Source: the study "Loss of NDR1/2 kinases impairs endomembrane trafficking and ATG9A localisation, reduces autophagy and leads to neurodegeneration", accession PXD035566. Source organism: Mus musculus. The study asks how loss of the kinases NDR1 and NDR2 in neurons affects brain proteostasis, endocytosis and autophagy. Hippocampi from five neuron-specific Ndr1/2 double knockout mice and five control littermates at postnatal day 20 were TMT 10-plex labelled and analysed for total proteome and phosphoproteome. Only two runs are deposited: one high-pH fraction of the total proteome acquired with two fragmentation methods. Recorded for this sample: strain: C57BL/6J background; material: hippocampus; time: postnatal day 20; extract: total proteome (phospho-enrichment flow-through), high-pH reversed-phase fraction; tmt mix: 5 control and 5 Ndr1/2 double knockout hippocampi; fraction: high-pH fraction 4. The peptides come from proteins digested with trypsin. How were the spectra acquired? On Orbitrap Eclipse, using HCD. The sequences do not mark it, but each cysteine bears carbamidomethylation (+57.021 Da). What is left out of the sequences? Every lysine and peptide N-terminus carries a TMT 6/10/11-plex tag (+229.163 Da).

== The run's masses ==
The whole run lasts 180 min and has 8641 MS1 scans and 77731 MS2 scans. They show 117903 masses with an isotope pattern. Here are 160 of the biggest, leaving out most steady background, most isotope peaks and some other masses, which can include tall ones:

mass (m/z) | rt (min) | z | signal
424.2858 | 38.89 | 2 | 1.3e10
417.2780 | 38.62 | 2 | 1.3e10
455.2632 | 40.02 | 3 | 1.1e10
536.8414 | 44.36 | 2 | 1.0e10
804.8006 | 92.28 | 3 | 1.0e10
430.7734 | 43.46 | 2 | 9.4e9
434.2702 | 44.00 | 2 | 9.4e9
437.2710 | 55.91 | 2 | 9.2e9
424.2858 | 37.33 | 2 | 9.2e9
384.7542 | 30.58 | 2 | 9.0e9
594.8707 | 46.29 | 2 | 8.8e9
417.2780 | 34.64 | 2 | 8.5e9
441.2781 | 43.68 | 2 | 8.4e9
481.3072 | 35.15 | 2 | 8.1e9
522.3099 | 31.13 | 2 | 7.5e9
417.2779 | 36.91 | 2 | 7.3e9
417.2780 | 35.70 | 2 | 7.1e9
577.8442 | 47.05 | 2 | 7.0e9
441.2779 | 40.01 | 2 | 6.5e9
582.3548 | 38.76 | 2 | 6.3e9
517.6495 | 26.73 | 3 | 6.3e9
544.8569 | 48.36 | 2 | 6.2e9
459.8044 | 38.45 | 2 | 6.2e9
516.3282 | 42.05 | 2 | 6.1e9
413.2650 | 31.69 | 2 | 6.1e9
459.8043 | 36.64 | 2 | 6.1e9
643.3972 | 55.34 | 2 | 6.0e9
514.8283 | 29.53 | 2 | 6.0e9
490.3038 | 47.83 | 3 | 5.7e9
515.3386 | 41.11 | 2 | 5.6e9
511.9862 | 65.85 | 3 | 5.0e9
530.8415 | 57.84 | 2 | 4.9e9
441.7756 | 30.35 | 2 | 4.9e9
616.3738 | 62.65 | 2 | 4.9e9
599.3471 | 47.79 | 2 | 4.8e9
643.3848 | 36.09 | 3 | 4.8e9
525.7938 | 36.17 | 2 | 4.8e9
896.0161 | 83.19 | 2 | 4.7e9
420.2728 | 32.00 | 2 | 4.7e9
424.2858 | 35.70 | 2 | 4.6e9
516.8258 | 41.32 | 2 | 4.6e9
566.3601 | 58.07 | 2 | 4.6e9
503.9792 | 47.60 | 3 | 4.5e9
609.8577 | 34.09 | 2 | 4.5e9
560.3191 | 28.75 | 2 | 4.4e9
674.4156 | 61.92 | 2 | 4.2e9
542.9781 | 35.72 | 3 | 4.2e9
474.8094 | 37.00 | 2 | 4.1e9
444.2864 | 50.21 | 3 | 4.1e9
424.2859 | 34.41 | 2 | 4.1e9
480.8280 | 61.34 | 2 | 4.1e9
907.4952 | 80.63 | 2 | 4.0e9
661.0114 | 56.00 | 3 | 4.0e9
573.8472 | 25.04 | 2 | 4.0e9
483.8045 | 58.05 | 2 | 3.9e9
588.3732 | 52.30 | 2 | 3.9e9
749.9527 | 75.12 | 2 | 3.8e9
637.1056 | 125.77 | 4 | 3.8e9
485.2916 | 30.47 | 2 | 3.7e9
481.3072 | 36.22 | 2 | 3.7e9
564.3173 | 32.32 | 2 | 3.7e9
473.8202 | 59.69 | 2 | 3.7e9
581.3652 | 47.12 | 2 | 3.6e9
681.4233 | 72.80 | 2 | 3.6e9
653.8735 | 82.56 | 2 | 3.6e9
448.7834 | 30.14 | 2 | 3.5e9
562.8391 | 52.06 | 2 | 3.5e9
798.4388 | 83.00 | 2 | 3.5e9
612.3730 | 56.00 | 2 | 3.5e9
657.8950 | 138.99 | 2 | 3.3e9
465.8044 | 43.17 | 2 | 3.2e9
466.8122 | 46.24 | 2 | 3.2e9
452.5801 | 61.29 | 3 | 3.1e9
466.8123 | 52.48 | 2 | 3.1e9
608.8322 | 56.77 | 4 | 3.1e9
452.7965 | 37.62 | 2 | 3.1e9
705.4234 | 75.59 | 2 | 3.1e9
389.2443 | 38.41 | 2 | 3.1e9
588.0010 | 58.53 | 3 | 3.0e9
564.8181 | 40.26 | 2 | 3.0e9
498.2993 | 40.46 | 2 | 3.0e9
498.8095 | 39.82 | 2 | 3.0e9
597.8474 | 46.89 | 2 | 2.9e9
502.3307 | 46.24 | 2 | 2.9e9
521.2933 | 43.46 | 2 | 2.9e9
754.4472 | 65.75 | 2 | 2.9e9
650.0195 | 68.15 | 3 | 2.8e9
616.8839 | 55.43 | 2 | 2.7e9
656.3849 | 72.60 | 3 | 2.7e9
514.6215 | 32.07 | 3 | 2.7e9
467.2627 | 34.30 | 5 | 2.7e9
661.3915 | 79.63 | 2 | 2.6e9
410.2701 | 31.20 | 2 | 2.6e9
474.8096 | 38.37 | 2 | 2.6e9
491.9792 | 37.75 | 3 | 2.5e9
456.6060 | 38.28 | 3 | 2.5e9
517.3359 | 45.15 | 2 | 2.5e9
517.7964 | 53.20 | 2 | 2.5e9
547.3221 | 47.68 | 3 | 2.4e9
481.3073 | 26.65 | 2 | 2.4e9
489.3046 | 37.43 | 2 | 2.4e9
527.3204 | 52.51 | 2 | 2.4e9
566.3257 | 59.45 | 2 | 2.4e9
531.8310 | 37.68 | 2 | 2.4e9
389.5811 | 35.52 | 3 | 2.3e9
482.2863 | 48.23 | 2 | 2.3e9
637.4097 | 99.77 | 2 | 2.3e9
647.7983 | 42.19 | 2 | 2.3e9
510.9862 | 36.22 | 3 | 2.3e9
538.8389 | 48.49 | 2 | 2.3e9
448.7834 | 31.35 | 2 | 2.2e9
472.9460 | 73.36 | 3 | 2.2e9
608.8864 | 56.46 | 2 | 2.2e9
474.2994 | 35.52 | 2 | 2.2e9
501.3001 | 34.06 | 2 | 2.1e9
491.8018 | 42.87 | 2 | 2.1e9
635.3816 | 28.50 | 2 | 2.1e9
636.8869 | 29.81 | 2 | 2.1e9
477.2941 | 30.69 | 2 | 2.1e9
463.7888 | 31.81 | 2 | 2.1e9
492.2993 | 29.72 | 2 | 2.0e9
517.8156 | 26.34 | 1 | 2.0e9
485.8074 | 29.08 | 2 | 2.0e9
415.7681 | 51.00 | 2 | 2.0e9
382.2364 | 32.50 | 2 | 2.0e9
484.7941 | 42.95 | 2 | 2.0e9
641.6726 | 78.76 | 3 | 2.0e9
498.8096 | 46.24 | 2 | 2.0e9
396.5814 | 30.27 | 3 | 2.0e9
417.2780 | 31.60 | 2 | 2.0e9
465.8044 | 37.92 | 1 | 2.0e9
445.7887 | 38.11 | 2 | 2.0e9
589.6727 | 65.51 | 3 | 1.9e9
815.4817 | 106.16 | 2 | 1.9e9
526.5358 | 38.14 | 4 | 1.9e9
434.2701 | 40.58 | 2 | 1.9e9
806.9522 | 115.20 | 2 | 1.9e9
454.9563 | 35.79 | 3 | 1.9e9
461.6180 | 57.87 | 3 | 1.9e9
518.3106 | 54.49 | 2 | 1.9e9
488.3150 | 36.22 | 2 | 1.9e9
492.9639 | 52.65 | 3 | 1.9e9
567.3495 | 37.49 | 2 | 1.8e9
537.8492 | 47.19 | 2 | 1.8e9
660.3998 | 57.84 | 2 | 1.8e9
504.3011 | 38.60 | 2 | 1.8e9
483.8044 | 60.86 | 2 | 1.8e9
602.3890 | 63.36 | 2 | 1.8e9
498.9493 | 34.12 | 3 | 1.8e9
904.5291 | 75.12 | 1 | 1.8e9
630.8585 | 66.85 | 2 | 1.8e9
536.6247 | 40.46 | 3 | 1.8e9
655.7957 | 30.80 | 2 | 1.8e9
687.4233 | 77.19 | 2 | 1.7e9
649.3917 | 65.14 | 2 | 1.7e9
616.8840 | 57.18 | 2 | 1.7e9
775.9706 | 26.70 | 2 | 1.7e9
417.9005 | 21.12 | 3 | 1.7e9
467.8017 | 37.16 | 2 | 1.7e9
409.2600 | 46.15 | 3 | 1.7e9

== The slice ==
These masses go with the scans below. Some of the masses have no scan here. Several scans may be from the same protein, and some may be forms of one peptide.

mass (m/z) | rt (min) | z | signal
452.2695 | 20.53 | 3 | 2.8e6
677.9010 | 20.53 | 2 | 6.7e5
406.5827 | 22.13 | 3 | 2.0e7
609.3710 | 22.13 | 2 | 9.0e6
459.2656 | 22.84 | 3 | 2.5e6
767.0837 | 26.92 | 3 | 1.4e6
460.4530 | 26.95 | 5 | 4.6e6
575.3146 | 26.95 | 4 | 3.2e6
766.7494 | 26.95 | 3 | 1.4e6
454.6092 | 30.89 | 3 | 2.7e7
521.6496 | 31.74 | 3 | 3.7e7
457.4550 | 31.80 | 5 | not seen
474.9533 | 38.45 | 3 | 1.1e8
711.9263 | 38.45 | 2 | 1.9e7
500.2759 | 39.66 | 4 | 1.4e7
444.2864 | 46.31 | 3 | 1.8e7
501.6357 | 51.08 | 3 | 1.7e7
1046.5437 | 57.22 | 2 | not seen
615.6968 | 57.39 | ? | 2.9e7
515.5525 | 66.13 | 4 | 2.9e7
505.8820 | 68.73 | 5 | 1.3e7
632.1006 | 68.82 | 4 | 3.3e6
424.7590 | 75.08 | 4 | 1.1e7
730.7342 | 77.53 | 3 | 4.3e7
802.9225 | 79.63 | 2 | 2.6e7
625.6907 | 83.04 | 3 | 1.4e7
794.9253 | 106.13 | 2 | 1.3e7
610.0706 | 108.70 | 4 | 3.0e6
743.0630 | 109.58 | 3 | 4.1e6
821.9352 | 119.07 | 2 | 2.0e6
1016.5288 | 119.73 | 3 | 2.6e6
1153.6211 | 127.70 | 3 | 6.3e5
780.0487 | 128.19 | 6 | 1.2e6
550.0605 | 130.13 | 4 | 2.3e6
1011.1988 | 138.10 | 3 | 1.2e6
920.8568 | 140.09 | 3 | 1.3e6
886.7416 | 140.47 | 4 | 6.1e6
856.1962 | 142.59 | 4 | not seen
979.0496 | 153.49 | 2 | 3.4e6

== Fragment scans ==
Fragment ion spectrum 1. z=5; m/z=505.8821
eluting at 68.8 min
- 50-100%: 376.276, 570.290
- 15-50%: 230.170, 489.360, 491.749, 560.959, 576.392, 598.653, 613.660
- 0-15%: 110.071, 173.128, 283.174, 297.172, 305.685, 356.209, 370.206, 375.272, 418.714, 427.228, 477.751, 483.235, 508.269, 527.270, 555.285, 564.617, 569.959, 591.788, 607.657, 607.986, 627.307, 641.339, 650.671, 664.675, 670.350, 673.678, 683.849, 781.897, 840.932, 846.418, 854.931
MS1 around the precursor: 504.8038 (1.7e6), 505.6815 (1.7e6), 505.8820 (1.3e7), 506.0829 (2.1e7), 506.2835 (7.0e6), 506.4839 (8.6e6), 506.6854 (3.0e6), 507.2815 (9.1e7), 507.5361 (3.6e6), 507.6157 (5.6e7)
Assignment: RSHENEAEALRGEIQSLK - 0.99
Source protein: Unconventional myosin-Va (Myo5a, Q99104)
Assigned peaks: 110.071: imm. H, 230.170: intact tag, 297.172: b_3-NH3++, 305.685: b_3++, 370.206: b_4++, 376.276: y_1, 418.714: b_5-NH3++, 427.228: b_5++, 483.235: b_6-NH3++, 489.360: y_2, 491.749: b_6++, 508.269: b_11+++, 527.270: b_7++, 570.290: b_13+++, 576.392: y_3, 591.788: b_8++, 607.986: b_14+++, 627.307: b_9++, 650.671: b_15+++, 683.849: b_10++, 781.897: b_12-NH3++, 846.418: b_13-NH3++, 854.931: b_13++

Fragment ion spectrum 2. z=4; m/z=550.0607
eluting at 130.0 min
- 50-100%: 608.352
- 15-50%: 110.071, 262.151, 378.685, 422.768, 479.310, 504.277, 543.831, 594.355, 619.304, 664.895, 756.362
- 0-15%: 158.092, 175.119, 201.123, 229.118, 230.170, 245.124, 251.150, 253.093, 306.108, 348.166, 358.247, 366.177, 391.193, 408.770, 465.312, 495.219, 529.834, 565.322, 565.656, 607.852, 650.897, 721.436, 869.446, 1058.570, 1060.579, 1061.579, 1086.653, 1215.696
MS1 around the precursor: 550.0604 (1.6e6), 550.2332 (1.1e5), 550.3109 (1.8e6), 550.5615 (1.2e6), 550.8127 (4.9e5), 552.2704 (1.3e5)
Assignment: KQELEEILHDLESR - 0.99
Source protein: Myosin-10 (Myh10, Q61879)
Assigned peaks: 110.071: imm. H, 158.092: y_1-NH3, 175.119: y_1, 201.123: DL-CO internal, 229.118: DL internal, 230.170: intact tag, 245.124: y_2-NH3, 251.150: LH internal, 253.093: HD internal, 262.151: y_2, 358.247: b_2++, 366.177: LHD internal, 378.685: y_6++, 391.193: y_3, 422.768: b_3++, 479.310: b_4++, 495.219: HDLE internal, 504.277: y_4, 543.831: b_5++, 565.322: b_10+++, 565.656: b_10+++ 13C, 608.352: b_6++, 619.304: y_5, 664.895: b_7++, 721.436: b_8++, 756.362: y_6, 869.446: y_7, 1086.653: b_5, 1215.696: b_6

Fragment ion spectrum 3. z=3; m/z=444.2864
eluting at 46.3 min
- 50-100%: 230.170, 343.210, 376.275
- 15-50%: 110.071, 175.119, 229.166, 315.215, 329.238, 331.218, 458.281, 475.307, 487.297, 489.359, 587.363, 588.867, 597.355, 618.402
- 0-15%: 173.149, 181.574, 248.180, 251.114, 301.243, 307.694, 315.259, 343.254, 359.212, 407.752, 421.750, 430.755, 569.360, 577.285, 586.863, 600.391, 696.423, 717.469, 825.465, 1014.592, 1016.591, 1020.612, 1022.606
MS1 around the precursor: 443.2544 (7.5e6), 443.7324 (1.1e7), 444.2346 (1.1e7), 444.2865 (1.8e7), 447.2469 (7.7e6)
Assignment: VERVEIK - 0.99
Source protein: Stomatin (Stom, P54116)
Assigned peaks: 230.170: intact tag, 301.243: a_1, 307.694: b_3++, 329.238: b_1, 376.275: y_1, 421.750: b_5++, 458.281: b_2, 489.359: y_2, 597.355: b_3-NH3, 600.391: y_3-H2O, 618.402: y_3, 696.423: b_4-NH3, 717.469: y_4, 825.465: b_5-NH3

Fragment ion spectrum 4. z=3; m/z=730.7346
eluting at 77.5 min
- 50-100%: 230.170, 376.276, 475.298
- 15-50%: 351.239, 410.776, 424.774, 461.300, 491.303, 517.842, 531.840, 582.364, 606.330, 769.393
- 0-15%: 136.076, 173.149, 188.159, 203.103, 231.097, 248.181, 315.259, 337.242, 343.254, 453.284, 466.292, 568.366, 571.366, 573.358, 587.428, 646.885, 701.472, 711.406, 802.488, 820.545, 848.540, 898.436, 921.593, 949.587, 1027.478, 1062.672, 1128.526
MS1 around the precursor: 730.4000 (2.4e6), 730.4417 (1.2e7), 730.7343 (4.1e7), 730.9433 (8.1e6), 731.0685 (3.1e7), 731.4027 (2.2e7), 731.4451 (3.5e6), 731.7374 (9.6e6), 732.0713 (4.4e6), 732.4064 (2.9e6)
Assignment: KGGFTLTEEYDDK - 0.99
Source protein: J domain-containing protein (Slc8a1, Q8BXB3)
Assigned peaks: 136.076: imm. Y, 203.103: TE-CO internal, 230.170: intact tag, 231.097: TE internal, 351.239: b_3++, 376.276: y_1, 424.774: b_4++, 466.292: b_5-H2O++, 475.298: b_5++, 491.303: y_2, 531.840: b_6++, 573.358: b_7-H2O++, 582.364: b_7++, 587.428: b_1, 606.330: y_3, 646.885: b_8++, 701.472: b_3, 711.406: b_9++, 769.393: y_4, 820.545: a_4, 848.540: b_4, 898.436: y_5, 921.593: a_5, 949.587: b_5, 1027.478: y_6, 1062.672: b_6, 1128.526: y_7

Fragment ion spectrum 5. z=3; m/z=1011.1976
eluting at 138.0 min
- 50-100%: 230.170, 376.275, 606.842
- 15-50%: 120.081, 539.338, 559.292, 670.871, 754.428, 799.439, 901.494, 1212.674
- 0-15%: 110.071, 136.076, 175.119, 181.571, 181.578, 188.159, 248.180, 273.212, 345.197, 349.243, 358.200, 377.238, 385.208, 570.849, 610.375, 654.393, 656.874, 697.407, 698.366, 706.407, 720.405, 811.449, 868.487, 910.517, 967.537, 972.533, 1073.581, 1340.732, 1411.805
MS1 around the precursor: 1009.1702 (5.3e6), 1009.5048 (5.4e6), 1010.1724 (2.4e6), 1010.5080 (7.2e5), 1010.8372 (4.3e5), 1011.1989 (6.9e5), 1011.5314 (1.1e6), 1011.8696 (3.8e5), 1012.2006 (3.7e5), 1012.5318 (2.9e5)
Assignment: DVDRIVGLDQVTGMTETAFGSAYK - 0.99
Source protein: Myosin-10 (Myh10, Q61879)
Assigned peaks: 120.081: imm. F, 136.076: imm. Y, 230.170: intact tag, 345.197: b_1, 358.200: b_4++, 376.275: y_1, 385.208: VGLD internal, 539.338: y_2, 559.292: b_3, 606.842: b_9++, 610.375: y_3, 670.871: b_10++, 697.407: y_4, 698.366: b_4-NH3, 720.405: b_11++, 754.428: y_5, 799.439: b_13++, 811.449: b_5-NH3, 901.494: y_6, 910.517: b_6-NH3, 967.537: b_7-NH3, 972.533: y_7, 1073.581: y_8, 1212.674: b_9, 1340.732: b_10

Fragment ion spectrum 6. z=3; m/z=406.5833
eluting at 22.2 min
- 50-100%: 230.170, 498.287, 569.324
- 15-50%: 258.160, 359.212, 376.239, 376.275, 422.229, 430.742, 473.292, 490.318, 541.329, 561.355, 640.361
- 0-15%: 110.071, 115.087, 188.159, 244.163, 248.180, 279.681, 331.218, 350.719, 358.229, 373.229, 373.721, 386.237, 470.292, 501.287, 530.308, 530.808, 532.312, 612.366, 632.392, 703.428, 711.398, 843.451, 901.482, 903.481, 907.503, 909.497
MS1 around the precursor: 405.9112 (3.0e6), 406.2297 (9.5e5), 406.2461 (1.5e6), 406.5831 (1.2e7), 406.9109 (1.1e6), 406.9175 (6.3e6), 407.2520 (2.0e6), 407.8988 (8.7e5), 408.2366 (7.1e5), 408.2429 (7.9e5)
Assignment: ERAAANK - 0.99
Source protein: Myosin-10 (Myh10, Q61879)
Assigned peaks: 230.170: intact tag, 258.160: b_2++, 331.218: a_1, 359.212: b_1, 376.275: y_1, 473.292: y_2-NH3, 490.318: y_2, 498.287: b_2-NH3, 561.355: y_3, 569.324: b_3-NH3, 632.392: y_4, 640.361: b_4-NH3, 703.428: y_5, 711.398: b_5-NH3

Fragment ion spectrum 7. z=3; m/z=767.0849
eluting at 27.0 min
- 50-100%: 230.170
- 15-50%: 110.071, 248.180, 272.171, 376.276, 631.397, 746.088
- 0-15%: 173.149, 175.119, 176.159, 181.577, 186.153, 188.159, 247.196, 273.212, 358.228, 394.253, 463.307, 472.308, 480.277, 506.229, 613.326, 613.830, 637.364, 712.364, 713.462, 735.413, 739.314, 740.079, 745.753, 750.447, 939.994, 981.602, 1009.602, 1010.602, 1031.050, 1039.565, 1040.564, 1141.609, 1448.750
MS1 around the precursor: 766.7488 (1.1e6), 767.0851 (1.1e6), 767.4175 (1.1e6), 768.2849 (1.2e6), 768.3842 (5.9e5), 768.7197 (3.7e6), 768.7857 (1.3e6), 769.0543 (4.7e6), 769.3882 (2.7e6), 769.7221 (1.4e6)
Assignment: QRGM[+15.9949]IIEHEGDRPASK via the M+1 peak - 0.90
Source protein: J domain-containing protein (Slc8a1, Q8BXB3)
Assigned peaks: 110.071: imm. H, 230.170: intact tag, 358.228: b_1, 376.276: y_1, 394.253: y_5++, 463.307: y_2, 480.277: y_7++, 613.326: y_9++, 613.830: y_9++ 13C, 631.397: y_4, 1009.602: b_7-CH4SO, 1010.602: b_7-CH4SO 13C

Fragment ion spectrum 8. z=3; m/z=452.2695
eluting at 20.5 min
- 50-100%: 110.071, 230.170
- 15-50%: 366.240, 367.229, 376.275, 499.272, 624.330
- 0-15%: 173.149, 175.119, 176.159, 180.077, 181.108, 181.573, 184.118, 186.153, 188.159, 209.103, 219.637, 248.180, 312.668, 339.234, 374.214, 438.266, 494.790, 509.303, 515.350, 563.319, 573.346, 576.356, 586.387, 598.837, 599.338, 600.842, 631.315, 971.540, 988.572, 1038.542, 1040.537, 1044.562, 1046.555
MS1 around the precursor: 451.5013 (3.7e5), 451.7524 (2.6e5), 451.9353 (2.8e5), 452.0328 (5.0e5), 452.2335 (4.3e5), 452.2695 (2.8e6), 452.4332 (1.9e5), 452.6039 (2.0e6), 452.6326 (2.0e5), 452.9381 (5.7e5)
Assignment: HAADQARK - 0.99
Source protein: J domain-containing protein (Slc8a1, Q8BXB3)
Assigned peaks: 110.071: imm. H, 184.118: b_1++, 219.637: b_2++, 230.170: intact tag, 312.668: b_4++, 339.234: a_1, 366.240: y_4++, 367.229: b_1, 376.275: y_1, 438.266: b_2, 494.790: y_7++, 509.303: b_3, 515.350: y_2-NH3, 586.387: y_3-NH3, 624.330: b_4, 971.540: y_7-NH3, 988.572: y_7

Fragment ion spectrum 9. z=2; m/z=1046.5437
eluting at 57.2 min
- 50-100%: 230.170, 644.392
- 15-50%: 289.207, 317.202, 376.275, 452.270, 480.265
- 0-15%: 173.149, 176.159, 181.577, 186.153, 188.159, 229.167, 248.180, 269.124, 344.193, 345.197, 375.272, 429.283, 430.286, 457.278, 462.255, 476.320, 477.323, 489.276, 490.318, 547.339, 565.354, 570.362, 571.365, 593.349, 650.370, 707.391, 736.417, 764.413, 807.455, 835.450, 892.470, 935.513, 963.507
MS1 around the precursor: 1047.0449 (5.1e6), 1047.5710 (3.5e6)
Assignment: SYLGGGAGAAGGGGADPGNK - 0.99
Source protein: Transcriptional repressor protein YY1 (Yy1, Q00899)
Assigned peaks: 230.170: intact tag, 269.124: PGN internal, 289.207: a_1, 317.202: b_1, 376.275: y_1, 452.270: a_2, 462.255: b_2-H2O, 480.265: b_2, 490.318: y_2, 547.339: y_3, 565.354: a_3, 593.349: b_3, 644.392: y_4, 650.370: b_4, 707.391: b_5, 736.417: a_6, 764.413: b_6, 807.455: a_7, 835.450: b_7, 892.470: b_8, 935.513: a_9, 963.507: b_9

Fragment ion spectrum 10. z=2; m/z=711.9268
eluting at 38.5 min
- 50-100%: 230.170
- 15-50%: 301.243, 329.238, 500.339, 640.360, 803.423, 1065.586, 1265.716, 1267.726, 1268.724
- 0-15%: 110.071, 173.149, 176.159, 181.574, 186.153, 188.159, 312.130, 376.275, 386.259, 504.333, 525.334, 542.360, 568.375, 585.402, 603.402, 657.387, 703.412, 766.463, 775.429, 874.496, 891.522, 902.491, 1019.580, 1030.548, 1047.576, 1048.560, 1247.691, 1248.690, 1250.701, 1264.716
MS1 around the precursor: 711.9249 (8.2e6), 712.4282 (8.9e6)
Assignment: VGRDYVQK - 0.99
Source protein: Myosin-10 (Myh10, Q61879) (or a close relative)
Assigned peaks: 230.170: intact tag, 301.243: a_1, 329.238: b_1, 376.275: y_1, 386.259: b_2, 504.333: y_2, 525.334: b_3-NH3, 542.360: b_3, 603.402: y_3, 640.360: b_4-NH3, 657.387: b_4, 703.412: prec-NH3++, 766.463: y_4, 803.423: b_5-NH3, 902.491: b_6-NH3, 1019.580: y_6-H2O, 1030.548: b_7-NH3, 1047.576: b_7

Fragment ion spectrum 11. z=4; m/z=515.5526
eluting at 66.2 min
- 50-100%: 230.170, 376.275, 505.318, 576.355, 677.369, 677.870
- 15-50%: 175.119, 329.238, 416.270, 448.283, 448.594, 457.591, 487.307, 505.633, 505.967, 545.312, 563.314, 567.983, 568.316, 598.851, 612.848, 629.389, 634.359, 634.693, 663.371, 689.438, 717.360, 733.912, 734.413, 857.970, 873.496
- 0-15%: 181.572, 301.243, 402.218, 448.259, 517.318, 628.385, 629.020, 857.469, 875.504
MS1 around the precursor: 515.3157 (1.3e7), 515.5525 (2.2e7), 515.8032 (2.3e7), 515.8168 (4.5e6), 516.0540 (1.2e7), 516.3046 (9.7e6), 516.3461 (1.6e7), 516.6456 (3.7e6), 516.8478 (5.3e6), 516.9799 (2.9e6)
Assignment: VSEGDRLRVELAEK - 0.99
Source protein: Myosin-10 (Myh10, Q61879)
Assigned peaks: 230.170: intact tag, 301.243: a_1, 329.238: b_1, 376.275: y_1, 416.270: b_2, 448.283: y_9+++, 457.591: b_10+++, 487.307: y_2-H2O, 505.318: y_2, 505.633: y_11+++, 505.967: y_11+++ 13C, 517.318: a_3, 545.312: b_3, 563.314: b_8-NH3++, 576.355: y_3, 612.848: b_9-NH3++, 677.369: b_10-NH3++, 677.870: b_10-NH3++ 13C, 689.438: y_4, 717.360: b_5, 733.912: b_11-NH3++, 734.413: b_11-NH3++ 13C, 857.469: y_13-NH3++, 857.970: y_13-NH3++ 13C

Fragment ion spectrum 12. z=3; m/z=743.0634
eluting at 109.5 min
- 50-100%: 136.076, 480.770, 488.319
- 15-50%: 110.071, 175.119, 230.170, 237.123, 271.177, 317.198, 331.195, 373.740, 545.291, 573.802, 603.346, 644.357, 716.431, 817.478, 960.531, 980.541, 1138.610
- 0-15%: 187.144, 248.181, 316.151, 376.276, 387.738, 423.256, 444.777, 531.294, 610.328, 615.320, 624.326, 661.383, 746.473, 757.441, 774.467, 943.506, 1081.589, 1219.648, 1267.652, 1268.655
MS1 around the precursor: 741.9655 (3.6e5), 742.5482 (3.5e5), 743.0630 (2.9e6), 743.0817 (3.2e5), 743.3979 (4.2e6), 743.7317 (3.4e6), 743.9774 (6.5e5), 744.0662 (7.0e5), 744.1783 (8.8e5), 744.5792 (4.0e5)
Assignment: RTSSIADEGTYTLDSILR - 0.99
Source protein: Unconventional myosin-Va (Myo5a, Q99104)
Assigned peaks: 136.076: imm. Y, 175.119: y_1, 230.170: intact tag, 271.177: y_2-NH3, 316.151: LDS internal, 331.195: b_4++, 387.738: b_5++, 423.256: b_6++, 480.770: b_7++, 488.319: y_4, 545.291: b_8++, 573.802: b_9++, 603.346: y_5, 615.320: b_10-H2O++, 624.326: b_10++, 644.357: b_4-NH3, 661.383: b_4, 716.431: y_6, 746.473: a_5, 757.441: b_5-NH3, 774.467: b_5, 817.478: y_7, 943.506: b_7-NH3, 960.531: b_7, 980.541: y_8, 1081.589: y_9, 1138.610: y_10, 1267.652: y_11, 1268.655: y_11 13C

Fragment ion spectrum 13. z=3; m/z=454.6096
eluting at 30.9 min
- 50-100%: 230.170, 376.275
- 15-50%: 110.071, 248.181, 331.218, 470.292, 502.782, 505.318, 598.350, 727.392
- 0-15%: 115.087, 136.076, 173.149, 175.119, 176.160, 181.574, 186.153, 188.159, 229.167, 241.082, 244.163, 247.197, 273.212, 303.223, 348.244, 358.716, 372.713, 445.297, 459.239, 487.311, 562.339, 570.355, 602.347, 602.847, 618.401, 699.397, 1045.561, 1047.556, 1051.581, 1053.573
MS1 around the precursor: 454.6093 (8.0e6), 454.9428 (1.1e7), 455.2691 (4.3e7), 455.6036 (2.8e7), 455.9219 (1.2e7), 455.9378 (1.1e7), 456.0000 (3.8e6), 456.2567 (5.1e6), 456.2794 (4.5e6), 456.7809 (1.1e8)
Assignment: TRQELEK - 0.99
Source protein: Myosin-10 (Myh10, Q61879)
Assigned peaks: 230.170: intact tag, 244.163: b_2++, 303.223: a_1, 331.218: b_1, 372.713: b_4++, 376.275: y_1, 470.292: b_2-NH3, 505.318: y_2, 598.350: b_3-NH3, 618.401: y_3, 727.392: b_4-NH3

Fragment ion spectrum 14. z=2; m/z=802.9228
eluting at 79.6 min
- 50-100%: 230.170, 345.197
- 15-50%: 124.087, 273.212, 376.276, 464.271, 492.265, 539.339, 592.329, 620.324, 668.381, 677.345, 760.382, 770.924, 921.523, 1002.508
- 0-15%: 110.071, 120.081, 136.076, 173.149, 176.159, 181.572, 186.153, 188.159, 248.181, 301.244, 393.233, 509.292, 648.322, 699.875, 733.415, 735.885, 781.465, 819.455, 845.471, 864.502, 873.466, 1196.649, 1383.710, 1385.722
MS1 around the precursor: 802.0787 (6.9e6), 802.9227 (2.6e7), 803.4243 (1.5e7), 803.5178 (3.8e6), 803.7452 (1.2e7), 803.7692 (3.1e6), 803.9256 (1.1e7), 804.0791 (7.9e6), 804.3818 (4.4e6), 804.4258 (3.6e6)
Assignment: DFQGM[+15.9949]LEYK - 0.99
Source protein: Unconventional myosin-Va (Myo5a, Q99104)
Assigned peaks: 120.081: imm. F, 136.076: imm. Y, 230.170: intact tag, 345.197: b_1, 376.276: y_1, 464.271: a_2, 492.265: b_2, 539.339: y_2, 592.329: a_3, 620.324: b_3, 668.381: y_3, 677.345: b_4, 760.382: b_5-CH4SO, 770.924: prec-CH4SO++, 781.465: y_4, 864.502: y_5-CH4SO, 873.466: b_6-CH4SO, 921.523: y_6-CH4SO, 1002.508: b_7-CH4SO, 1196.649: y_8-CH4SO

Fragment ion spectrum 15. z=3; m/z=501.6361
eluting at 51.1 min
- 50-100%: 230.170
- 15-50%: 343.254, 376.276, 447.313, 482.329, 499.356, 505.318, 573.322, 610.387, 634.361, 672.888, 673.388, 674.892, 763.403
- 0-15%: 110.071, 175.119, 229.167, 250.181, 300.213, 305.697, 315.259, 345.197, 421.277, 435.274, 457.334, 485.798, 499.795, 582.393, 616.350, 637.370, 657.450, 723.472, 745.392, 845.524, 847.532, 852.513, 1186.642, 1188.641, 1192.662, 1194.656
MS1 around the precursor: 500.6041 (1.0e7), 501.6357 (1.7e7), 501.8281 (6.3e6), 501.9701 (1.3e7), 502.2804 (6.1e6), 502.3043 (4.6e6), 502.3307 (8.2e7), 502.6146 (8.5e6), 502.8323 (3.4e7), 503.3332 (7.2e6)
Assignment: IRQLEEEK - 0.95
Source protein: Myosin-10 (Myh10, Q61879) (or a close relative)
Assigned peaks: 230.170: intact tag, 250.181: b_2++, 305.697: b_3-NH3++, 315.259: a_1, 343.254: b_1, 376.276: y_1, 435.274: b_5++, 482.329: b_2-NH3, 499.356: b_2, 499.795: b_6++, 505.318: y_2, 610.387: b_3-NH3, 616.350: y_3-H2O, 634.361: y_3, 723.472: b_4-NH3, 745.392: y_4-H2O, 763.403: y_4, 852.513: b_5-NH3

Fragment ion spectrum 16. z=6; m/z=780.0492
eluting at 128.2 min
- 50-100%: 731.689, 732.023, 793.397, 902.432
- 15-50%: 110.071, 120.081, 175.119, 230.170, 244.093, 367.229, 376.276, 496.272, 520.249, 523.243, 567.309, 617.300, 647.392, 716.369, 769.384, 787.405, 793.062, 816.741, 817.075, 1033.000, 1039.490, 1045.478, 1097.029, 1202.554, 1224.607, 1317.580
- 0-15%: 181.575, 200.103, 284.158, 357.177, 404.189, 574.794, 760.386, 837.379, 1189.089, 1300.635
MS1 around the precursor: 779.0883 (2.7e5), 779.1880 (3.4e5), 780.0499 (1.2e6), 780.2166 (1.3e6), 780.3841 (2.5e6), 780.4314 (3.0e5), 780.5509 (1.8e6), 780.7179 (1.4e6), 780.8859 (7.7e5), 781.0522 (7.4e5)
Assignment: HEAFESDLAAHQDRVEQIAAIAQELNELDYHDAVNVNDR - 0.99
Source protein: Alpha-actinin-2 (Actn2, Q9JI91)
Assigned peaks: 110.071: imm. H, 120.081: imm. F, 175.119: y_1, 200.103: AQ internal, 230.170: intact tag, 244.093: QD internal, 284.158: b_3++, 357.177: VEQ internal, 367.229: b_1, 404.189: y_3, 496.272: b_2, 520.249: y_9++, 523.243: b_7++, 567.309: b_3, 617.300: y_5, 716.369: y_6, 731.689: b_17+++, 732.023: b_17+++ 13C, 769.384: b_18+++, 787.405: y_7, 793.062: b_19+++, 793.397: b_19+++ 13C, 816.741: b_20+++, 817.075: b_20+++ 13C, 837.379: y_14++, 902.432: y_8, 1033.000: b_16++, 1039.490: y_9, 1045.478: b_7, 1097.029: b_17++, 1189.089: b_19++, 1202.554: y_10, 1224.607: b_20++, 1300.635: b_10, 1317.580: y_11

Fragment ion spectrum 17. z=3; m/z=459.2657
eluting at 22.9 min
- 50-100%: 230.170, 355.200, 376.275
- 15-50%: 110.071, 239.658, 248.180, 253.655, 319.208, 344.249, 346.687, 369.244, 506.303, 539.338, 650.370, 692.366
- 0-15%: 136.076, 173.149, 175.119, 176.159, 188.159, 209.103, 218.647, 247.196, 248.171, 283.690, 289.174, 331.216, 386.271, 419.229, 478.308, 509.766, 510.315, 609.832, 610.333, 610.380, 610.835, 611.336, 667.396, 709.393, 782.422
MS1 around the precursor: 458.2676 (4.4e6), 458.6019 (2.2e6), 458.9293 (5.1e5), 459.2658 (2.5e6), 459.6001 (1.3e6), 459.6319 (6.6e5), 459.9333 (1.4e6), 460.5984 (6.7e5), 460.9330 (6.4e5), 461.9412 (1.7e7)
Assignment: RHADQYK - 0.99
Source protein: Myosin-10 (Myh10, Q61879)
Assigned peaks: 110.071: imm. H, 136.076: imm. Y, 209.103: HA internal, 230.170: intact tag, 253.655: b_2-NH3++, 289.174: b_3-NH3++, 346.687: b_4-NH3++, 355.200: b_4++, 376.275: y_1, 386.271: b_1, 419.229: b_5++, 506.303: b_2-NH3, 539.338: y_2, 650.370: y_3-NH3, 667.396: y_3, 692.366: b_4-NH3, 709.393: b_4, 782.422: y_4

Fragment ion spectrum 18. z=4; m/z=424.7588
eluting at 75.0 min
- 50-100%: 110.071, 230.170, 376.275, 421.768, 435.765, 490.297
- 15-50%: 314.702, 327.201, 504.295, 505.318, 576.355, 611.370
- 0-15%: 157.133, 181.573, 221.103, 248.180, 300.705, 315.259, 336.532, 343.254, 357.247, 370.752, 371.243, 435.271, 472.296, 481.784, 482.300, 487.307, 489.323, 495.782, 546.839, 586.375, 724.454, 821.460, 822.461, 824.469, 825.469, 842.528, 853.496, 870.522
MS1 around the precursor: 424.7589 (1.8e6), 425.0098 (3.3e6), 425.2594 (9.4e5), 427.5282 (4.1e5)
Assignment: LERLEHLAEK - 0.99
Source protein: Alpha-actinin-2 (Actn2, Q9JI91)
Assigned peaks: 110.071: imm. H, 230.170: intact tag, 314.702: b_3++, 315.259: a_1, 336.532: b_6+++, 343.254: b_1, 371.243: b_4++, 376.275: y_1, 435.765: b_5++, 472.296: b_2, 487.307: y_2-H2O, 495.782: b_6-NH3++, 504.295: b_6++, 505.318: y_2, 576.355: y_3, 611.370: b_3-NH3, 724.454: b_4-NH3, 842.528: a_5, 853.496: b_5-NH3, 870.522: b_5

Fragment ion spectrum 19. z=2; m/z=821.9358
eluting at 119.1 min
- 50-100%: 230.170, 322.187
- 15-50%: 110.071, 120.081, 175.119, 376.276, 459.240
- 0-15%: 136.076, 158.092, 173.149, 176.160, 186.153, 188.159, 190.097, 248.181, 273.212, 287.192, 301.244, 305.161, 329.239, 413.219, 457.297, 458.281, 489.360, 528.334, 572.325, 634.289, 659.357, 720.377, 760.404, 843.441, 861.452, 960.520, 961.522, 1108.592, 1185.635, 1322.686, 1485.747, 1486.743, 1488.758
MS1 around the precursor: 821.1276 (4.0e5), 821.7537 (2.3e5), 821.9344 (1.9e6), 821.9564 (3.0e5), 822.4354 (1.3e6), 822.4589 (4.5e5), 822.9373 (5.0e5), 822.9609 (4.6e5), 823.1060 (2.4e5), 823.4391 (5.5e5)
Assignment: GGDLSTTVFVDFR - 0.99
Source protein: J domain-containing protein (Slc8a1, Q8BXB3)
Assigned peaks: 120.081: imm. F, 158.092: y_1-NH3, 175.119: y_1, 230.170: intact tag, 287.192: b_1, 305.161: y_2-NH3, 322.187: y_2, 459.240: b_3, 572.325: b_4, 659.357: b_5, 760.404: b_6, 843.441: b_7-H2O, 861.452: b_7, 960.520: b_8

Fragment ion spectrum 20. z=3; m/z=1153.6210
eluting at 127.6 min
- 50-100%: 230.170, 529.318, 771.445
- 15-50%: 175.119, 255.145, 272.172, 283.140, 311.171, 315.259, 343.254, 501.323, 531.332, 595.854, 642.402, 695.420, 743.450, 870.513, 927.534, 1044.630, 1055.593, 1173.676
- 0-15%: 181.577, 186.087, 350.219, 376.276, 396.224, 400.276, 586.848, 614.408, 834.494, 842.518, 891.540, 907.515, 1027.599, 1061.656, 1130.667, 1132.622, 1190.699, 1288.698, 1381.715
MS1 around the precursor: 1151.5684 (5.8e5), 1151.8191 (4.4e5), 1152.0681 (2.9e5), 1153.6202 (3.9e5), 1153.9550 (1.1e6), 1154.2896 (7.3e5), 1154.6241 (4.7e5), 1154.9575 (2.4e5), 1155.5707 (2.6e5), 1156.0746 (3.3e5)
Assignment: IGELEVGQM[+15.9949]ENISPGQIIDEPIRPVNIPR - 0.99
Source protein: Unconventional myosin-Va (Myo5a, Q99104)
Assigned peaks: 175.119: y_1, 186.087: GQ internal, 230.170: intact tag, 255.145: y_2-NH3, 272.172: y_2, 283.140: PGQ internal, 311.171: PVN internal, 315.259: a_1, 343.254: b_1, 396.224: PGQI internal, 400.276: b_2, 501.323: a_3, 529.318: b_3, 531.332: y_9++, 586.848: y_10-H2O++, 595.854: y_10++, 614.408: a_4, 642.402: b_4, 695.420: y_6, 743.450: a_5, 771.445: b_5, 834.494: y_7-NH3, 842.518: a_6, 870.513: b_6, 907.515: y_16++, 927.534: b_7, 1027.599: a_8, 1044.630: y_9-NH3, 1055.593: b_8, 1061.656: y_9, 1173.676: y_10-NH3, 1190.699: y_10, 1288.698: y_11-NH3, 1381.715: b_11-CH4SO

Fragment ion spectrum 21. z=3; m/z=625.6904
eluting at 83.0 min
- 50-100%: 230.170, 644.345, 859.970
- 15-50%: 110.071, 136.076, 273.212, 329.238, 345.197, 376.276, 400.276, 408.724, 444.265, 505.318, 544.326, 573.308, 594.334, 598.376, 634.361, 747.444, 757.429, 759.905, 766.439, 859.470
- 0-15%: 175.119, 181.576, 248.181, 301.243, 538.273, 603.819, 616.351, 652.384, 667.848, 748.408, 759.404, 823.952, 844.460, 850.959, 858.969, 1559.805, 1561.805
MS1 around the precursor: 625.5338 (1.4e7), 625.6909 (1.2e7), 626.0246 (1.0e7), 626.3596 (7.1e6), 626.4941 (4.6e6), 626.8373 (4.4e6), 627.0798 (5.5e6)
Assignment: DVEALSQRLEEK - 0.99
Source protein: Myosin-10 (Myh10, Q61879)
Assigned peaks: 230.170: intact tag, 345.197: b_1, 376.276: y_1, 444.265: b_2, 505.318: y_2, 573.308: b_3, 616.351: y_3-H2O, 634.361: y_3, 644.345: b_4, 747.444: y_4, 757.429: b_5, 844.460: b_6

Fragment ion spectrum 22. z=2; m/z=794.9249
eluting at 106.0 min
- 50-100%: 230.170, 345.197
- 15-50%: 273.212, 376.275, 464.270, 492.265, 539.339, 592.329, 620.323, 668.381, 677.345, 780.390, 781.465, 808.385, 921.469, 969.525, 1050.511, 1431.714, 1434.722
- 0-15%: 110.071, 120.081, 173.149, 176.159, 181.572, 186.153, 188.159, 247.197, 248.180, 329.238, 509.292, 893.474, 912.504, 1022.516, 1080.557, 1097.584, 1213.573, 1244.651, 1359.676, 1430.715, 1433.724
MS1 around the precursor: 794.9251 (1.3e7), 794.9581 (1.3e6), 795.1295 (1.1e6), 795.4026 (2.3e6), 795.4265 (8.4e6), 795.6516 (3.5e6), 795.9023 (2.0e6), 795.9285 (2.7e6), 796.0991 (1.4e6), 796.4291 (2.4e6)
Against scan 14, this peptide measures about 16.00 Da lighter. The peaks in common include that scan's b_1, b_2, b_3, b_4, y_1, y_2, y_3 and y_4.
Assignment: DFQGMLEYK - 0.99
Source protein: Unconventional myosin-Va (Myo5a, Q99104)
Assigned peaks: 120.081: imm. F, 230.170: intact tag, 345.197: b_1, 376.275: y_1, 464.270: a_2, 492.265: b_2, 539.339: y_2, 592.329: a_3, 620.323: b_3, 668.381: y_3, 677.345: b_4, 780.390: a_5, 781.465: y_4, 808.385: b_5, 893.474: a_6, 912.504: y_5, 921.469: b_6, 969.525: y_6, 1022.516: a_7, 1050.511: b_7, 1080.557: y_7-NH3, 1097.584: y_7, 1213.573: b_8, 1244.651: y_8

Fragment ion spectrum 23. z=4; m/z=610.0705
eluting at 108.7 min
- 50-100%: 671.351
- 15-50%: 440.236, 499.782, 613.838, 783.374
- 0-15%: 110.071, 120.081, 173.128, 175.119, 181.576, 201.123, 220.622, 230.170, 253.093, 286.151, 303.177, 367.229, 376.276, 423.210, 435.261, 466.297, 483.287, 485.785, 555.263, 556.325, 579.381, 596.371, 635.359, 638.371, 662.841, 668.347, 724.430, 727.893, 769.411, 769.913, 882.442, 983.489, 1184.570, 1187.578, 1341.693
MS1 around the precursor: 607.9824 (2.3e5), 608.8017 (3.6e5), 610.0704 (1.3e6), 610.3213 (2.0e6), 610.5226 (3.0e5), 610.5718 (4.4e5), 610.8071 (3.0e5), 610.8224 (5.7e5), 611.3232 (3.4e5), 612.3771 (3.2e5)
Assignment: NRLQQELDDLTVDLDHQR - 0.99
Source protein: Myosin-10 (Myh10, Q61879)
Assigned peaks: 110.071: imm. H, 173.128: TV-CO internal, 175.119: y_1, 201.123: TV internal, 220.622: y_3++, 230.170: intact tag, 253.093: DH internal, 286.151: y_2-NH3, 303.177: y_2, 423.210: y_3-NH3, 435.261: b_5++, 440.236: y_3, 483.287: b_2-NH3, 499.782: b_6++, 555.263: y_4, 556.325: b_7++, 596.371: b_3-NH3, 613.838: b_8++, 662.841: b_9-NH3++, 668.347: y_5, 671.351: b_9++, 724.430: b_4-NH3, 727.893: b_10++, 769.411: b_11-H2O++, 769.913: b_11-H2O++ 13C, 783.374: y_6, 882.442: y_7, 983.489: y_8, 1341.693: b_9

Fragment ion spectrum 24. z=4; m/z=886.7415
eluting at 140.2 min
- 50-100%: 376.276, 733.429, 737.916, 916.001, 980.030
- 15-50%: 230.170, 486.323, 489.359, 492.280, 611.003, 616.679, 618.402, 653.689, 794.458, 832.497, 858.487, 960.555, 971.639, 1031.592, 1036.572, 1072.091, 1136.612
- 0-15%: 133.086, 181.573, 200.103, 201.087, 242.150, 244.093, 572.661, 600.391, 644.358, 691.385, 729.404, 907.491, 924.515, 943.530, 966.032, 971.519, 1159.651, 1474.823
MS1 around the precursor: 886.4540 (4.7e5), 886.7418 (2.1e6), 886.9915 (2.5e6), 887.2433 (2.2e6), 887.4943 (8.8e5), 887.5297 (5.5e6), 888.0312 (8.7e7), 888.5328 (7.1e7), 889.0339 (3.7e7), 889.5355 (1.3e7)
Assignment: RKLDGETTDLQDQIAELQAQVDELK - 0.99
Source protein: Myosin-10 (Myh10, Q61879)
Assigned peaks: 200.103: QA internal, 201.087: AE internal, 230.170: intact tag, 242.150: LQ internal, 244.093: QD internal, 376.276: y_1, 486.323: b_4++, 489.359: y_2, 492.280: b_9+++, 572.661: b_11+++, 600.391: y_3-H2O, 611.003: b_12+++, 618.402: y_3, 653.689: b_13+++, 691.385: b_14+++, 729.404: b_9-NH3++, 733.429: y_4, 737.916: b_9++, 794.458: b_10++, 832.497: y_5, 858.487: b_11++, 907.491: b_12-NH3++, 916.001: b_12++, 943.530: y_6-NH3, 960.555: y_6, 971.519: b_13-NH3++, 971.639: b_4, 980.030: b_13++, 1031.592: y_7, 1036.572: b_14++, 1072.091: b_15++, 1136.612: b_16++, 1159.651: y_8, 1474.823: b_9

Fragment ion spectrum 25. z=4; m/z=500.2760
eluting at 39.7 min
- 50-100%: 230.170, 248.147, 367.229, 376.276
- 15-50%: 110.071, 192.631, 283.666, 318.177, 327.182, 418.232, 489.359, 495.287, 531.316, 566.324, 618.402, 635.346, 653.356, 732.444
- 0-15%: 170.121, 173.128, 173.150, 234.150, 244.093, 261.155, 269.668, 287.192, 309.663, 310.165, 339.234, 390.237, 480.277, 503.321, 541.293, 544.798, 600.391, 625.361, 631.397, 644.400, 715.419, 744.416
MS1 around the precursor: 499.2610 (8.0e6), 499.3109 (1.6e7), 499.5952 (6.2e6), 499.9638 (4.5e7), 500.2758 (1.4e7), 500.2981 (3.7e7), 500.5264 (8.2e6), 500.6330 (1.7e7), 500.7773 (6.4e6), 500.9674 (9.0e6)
Assignment: GMIIEHEGDRPASK - 0.99
Source protein: J domain-containing protein (Slc8a1, Q8BXB3)
Assigned peaks: 110.071: imm. H, 230.170: intact tag, 287.192: b_1, 376.276: y_1, 390.237: a_2, 418.232: b_2, 480.277: y_7++, 503.321: a_3, 531.316: b_3, 544.798: y_8++, 631.397: y_4, 644.400: b_4
Looks chimeric with: HQASINELK, charge 3, m/z 499.96; its peaks: 489.359: y_2, 495.287: b_2, 566.324: b_3, 618.402: y_3, 653.356: b_4, 732.444: y_4

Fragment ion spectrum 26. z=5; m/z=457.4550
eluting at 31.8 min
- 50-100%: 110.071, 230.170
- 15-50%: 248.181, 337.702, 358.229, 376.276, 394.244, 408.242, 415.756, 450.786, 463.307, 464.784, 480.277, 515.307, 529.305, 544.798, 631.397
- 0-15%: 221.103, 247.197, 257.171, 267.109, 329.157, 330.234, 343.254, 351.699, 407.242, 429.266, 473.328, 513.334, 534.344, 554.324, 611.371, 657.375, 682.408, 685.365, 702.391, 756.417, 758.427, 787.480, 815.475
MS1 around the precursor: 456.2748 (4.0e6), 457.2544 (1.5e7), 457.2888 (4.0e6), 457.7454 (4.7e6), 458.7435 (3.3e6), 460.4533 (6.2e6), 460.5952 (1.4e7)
Assignment: QRGMIIEHEGDRPASK via the M+1 peak - 0.99
Source protein: J domain-containing protein (Slc8a1, Q8BXB3)
Assigned peaks: 110.071: imm. H, 230.170: intact tag, 267.109: EH internal, 329.157: GDR internal, 330.234: a_1, 351.699: b_4++, 358.229: b_1, 376.276: y_1, 408.242: b_5++, 463.307: y_2, 464.784: b_6++, 480.277: y_7++, 529.305: b_7++, 534.344: y_3, 544.798: y_8++, 554.324: b_3-NH3, 631.397: y_4, 685.365: b_4-NH3, 702.391: b_4, 787.480: a_5, 815.475: b_5

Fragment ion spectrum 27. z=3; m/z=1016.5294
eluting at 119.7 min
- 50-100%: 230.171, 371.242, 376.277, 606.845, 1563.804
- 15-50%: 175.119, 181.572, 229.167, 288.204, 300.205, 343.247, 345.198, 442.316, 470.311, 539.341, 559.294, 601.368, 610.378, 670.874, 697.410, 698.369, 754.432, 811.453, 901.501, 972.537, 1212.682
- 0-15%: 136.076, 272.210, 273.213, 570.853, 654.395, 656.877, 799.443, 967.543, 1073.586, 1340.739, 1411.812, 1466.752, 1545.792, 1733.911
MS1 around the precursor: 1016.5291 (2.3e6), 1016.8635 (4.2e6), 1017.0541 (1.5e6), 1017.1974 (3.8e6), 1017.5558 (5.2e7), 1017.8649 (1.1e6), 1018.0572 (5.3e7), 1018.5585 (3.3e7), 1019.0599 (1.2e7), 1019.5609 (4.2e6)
Relative to scan 5, the neutral mass is about 16.00 Da heavier. The peaks in common include scan 5's y_1, y_2, y_3, y_4, y_5, y_6, y_7 and y_8.
Assignment: DVDRIVGLDQVTGM[+15.9949]TETAFGSAYK - 0.99
Source protein: Myosin-10 (Myh10, Q61879)
Assigned peaks: 136.076: imm. Y, 230.171: intact tag, 345.198: b_1, 376.277: y_1, 539.341: y_2, 559.294: b_3, 606.845: b_9++, 610.378: y_3, 670.874: b_10++, 697.410: y_4, 698.369: b_4-NH3, 754.432: y_5, 799.443: b_13++, 811.453: b_5-NH3, 901.501: y_6, 967.543: b_7-NH3, 972.537: y_7, 1073.586: y_8, 1212.682: b_9, 1340.739: b_10

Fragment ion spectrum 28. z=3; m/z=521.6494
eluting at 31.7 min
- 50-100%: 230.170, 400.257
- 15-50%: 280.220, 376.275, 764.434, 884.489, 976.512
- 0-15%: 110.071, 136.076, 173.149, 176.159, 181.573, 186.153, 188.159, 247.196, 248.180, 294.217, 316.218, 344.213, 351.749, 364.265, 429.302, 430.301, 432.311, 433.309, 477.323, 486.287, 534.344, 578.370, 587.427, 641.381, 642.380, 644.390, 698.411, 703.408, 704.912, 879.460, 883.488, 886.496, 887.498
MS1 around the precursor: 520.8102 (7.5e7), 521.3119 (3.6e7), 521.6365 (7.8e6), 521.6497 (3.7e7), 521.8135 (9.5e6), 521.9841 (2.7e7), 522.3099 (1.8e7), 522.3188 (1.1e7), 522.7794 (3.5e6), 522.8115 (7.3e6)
Assignment: KPN[+0.9840]GETTK - 0.99
Source protein: J domain-containing protein (Slc8a1, Q8BXB3)
Assigned peaks: 230.170: intact tag, 294.217: b_1++, 376.275: y_1, 400.257: b_3++, 477.323: y_2, 578.370: y_3, 587.427: b_1, 764.434: y_5, 879.460: y_6, 976.512: y_7

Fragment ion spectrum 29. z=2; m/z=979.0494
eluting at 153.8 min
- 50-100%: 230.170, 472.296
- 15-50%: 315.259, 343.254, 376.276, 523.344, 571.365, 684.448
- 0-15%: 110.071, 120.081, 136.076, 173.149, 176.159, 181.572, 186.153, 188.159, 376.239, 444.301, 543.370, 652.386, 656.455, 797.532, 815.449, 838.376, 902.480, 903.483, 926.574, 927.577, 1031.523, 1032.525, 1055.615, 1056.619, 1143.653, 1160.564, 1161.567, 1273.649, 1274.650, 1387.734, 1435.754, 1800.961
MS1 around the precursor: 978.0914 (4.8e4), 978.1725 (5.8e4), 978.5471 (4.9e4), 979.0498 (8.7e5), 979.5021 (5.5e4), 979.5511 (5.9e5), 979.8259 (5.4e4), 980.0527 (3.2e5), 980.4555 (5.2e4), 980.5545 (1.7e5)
Assignment: LEVIIEESYEFK - 0.99
Source protein: J domain-containing protein (Slc8a1, Q8BXB3)
Assigned peaks: 120.081: imm. F, 136.076: imm. Y, 230.170: intact tag, 315.259: a_1, 343.254: b_1, 376.276: y_1, 444.301: a_2, 472.296: b_2, 523.344: y_2, 543.370: a_3, 571.365: b_3, 652.386: y_3, 656.455: a_4, 684.448: b_4, 797.532: b_5, 815.449: y_4, 902.480: y_5, 926.574: b_6, 927.577: b_6 13C, 1031.523: y_6, 1055.615: b_7, 1056.619: b_7 13C, 1160.564: y_7, 1161.567: y_7 13C, 1273.649: y_8

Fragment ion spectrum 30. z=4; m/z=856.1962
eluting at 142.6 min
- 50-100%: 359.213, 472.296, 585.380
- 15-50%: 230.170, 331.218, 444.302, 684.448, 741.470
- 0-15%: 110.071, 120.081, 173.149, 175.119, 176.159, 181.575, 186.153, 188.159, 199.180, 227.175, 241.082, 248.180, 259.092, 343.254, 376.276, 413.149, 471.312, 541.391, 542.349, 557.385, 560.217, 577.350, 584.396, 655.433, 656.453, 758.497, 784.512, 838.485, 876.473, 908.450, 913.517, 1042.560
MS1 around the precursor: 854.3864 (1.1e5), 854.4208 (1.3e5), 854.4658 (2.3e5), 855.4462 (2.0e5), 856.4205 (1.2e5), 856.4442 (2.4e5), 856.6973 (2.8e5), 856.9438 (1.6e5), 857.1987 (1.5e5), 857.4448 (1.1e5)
Assignment: IAQLEEELEEEQSNMELLNDRFRK - 0.90
Source protein: Myosin-10 (Myh10, Q61879)
Assigned peaks: 120.081: imm. F, 230.170: intact tag, 343.254: b_1, 376.276: y_1, 542.349: b_3, 655.433: b_4, 876.473: y_12++, 913.517: b_6, 1042.560: b_7

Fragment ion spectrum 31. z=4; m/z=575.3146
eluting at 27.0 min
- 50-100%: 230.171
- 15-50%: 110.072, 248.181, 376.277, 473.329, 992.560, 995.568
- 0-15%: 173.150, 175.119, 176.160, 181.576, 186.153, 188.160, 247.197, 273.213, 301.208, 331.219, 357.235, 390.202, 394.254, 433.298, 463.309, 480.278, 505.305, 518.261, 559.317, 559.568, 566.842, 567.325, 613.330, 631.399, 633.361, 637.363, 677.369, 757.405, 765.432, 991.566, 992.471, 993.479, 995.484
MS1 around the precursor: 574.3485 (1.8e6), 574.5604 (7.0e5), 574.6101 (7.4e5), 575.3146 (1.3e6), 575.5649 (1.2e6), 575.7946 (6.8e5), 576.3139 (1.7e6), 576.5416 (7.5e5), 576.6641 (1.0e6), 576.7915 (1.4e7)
Relative to scan 25, the neutral mass is about 300.15 Da heavier. The peaks in common include that scan's y_1, y_4 and y_7++.
Assignment: QRGM[+15.9949]IIEHEGDRPASK - 0.90
Source protein: J domain-containing protein (Slc8a1, Q8BXB3)
Assigned peaks: 110.072: imm. H, 230.171: intact tag, 376.277: y_1, 394.254: y_5++, 463.309: y_2, 480.278: y_7++, 559.317: prec-CH4SO++++, 559.568: prec-CH4SO++++ 13C, 613.330: y_9++, 631.399: y_4

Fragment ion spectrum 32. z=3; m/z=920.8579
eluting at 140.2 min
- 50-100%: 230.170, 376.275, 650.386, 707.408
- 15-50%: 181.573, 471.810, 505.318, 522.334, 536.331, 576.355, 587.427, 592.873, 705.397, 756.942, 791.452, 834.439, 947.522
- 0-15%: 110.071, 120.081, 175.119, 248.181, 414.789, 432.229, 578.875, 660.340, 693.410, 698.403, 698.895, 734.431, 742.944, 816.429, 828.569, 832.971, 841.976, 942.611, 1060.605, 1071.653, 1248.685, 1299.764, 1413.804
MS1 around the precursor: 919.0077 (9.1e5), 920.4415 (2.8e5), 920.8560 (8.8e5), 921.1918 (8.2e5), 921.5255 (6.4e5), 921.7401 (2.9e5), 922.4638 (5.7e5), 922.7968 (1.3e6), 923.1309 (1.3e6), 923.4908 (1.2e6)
Assignment: KLQNELDNVSTLLEEAEK - 0.99
Source protein: Myosin-10 (Myh10, Q61879)
Assigned peaks: 230.170: intact tag, 376.275: y_1, 414.789: b_3++, 471.810: b_4++, 505.318: y_2, 536.331: b_5++, 576.355: y_3, 587.427: b_1, 592.873: b_6++, 650.386: b_7++, 698.403: b_8-H2O++, 698.895: b_8-NH3++, 705.397: y_4, 707.408: b_8++, 756.942: b_9++, 791.452: b_10-H2O++, 816.429: y_5-H2O, 828.569: b_3, 834.439: y_5, 841.976: b_11-H2O++, 942.611: b_4, 947.522: y_6, 1060.605: y_7, 1071.653: b_5, 1248.685: y_9, 1299.764: b_7, 1413.804: b_8

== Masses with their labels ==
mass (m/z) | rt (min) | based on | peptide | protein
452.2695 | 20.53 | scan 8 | HAADQARK | Slc8a1
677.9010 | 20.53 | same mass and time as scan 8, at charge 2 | HAADQARK | Slc8a1
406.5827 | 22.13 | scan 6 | ERAAANK | Myh10
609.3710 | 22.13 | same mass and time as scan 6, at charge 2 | ERAAANK | Myh10
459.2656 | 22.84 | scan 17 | RHADQYK | Myh10
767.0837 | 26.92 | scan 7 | QRGM[+15.9949]IIEHEGDRPASK via the M+1 peak | Slc8a1
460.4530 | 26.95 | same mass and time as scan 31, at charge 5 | QRGM[+15.9949]IIEHEGDRPASK | Slc8a1
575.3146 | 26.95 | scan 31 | QRGM[+15.9949]IIEHEGDRPASK | Slc8a1
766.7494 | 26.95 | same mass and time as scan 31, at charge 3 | QRGM[+15.9949]IIEHEGDRPASK | Slc8a1
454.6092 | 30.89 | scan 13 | TRQELEK | Myh10
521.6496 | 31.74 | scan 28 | KPN[+0.9840]GETTK | Slc8a1
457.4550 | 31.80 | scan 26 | QRGMIIEHEGDRPASK via the M+1 peak | Slc8a1
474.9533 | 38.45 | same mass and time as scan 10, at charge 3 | VGRDYVQK | Myh10 (or a close relative)
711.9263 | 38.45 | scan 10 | VGRDYVQK | Myh10 (or a close relative)
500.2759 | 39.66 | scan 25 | GMIIEHEGDRPASK | Slc8a1
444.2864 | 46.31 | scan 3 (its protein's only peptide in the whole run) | VERVEIK | Stom (rests on one peptide)
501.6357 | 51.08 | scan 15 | IRQLEEEK | Myh10 (or a close relative)
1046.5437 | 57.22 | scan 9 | SYLGGGAGAAGGGGADPGNK | Yy1
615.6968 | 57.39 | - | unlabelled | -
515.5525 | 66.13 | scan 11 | VSEGDRLRVELAEK | Myh10
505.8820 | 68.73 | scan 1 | RSHENEAEALRGEIQSLK | Myo5a
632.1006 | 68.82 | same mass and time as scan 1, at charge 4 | RSHENEAEALRGEIQSLK | Myo5a
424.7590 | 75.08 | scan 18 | LERLEHLAEK | Actn2
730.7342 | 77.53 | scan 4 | KGGFTLTEEYDDK | Slc8a1
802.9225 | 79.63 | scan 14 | DFQGM[+15.9949]LEYK | Myo5a
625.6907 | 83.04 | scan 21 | DVEALSQRLEEK | Myh10
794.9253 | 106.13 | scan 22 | DFQGMLEYK | Myo5a
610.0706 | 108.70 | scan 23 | NRLQQELDDLTVDLDHQR | Myh10
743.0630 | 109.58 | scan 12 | RTSSIADEGTYTLDSILR | Myo5a
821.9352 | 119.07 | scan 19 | GGDLSTTVFVDFR | Slc8a1
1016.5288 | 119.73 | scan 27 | DVDRIVGLDQVTGM[+15.9949]TETAFGSAYK | Myh10
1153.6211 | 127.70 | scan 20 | IGELEVGQM[+15.9949]ENISPGQIIDEPIRPVNIPR | Myo5a
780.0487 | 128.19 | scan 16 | HEAFESDLAAHQDRVEQIAAIAQELNELDYHDAVNVNDR | Actn2
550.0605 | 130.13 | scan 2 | KQELEEILHDLESR | Myh10
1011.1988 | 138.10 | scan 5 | DVDRIVGLDQVTGMTETAFGSAYK | Myh10
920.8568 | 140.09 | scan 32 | KLQNELDNVSTLLEEAEK | Myh10
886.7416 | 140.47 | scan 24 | RKLDGETTDLQDQIAELQAQVDELK | Myh10
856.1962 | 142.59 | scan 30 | IAQLEEELEEEQSNMELLNDRFRK | Myh10
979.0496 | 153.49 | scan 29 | LEVIIEESYEFK | Slc8a1

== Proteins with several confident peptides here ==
- Scans 1, 12, 14, 20 and 22: 4 peptides of Unconventional myosin-Va (Myo5a, Q99104). These scans cover residues 1331-1348, 1438-1466, 1470-1478 and 1647-1664 of its 1853 residues.
- Scans 2, 5, 6, 10, 11, 13, 15, 17, 21, 23, 24, 27, 30 and 32: 13 peptides of Myosin-10 (Myh10, Q61879). These scans cover residues 403-410, 621-644, 917-930, 1049-1055, 1058-1082, 1268-1281, 1284-1301, 1338-1345, 1400-1411, 1423-1440, 1738-1761, 1836-1842 and 1863-1869 of its 1976 residues. 2 of the peptides could also come from a close relative.
- Scans 4, 7, 8, 19, 25, 26, 28, 29 and 31: 7 peptides of J domain-containing protein (Slc8a1, Q8BXB3). These scans cover residues 6-13, 160-175, 271-278, 322-334, 527-539 and 566-577 of its 706 residues.
- Scans 16 and 18: 2 peptides of Alpha-actinin-2 (Actn2, Q9JI91). These scans cover residues 396-405 and 444-482 of its 894 residues.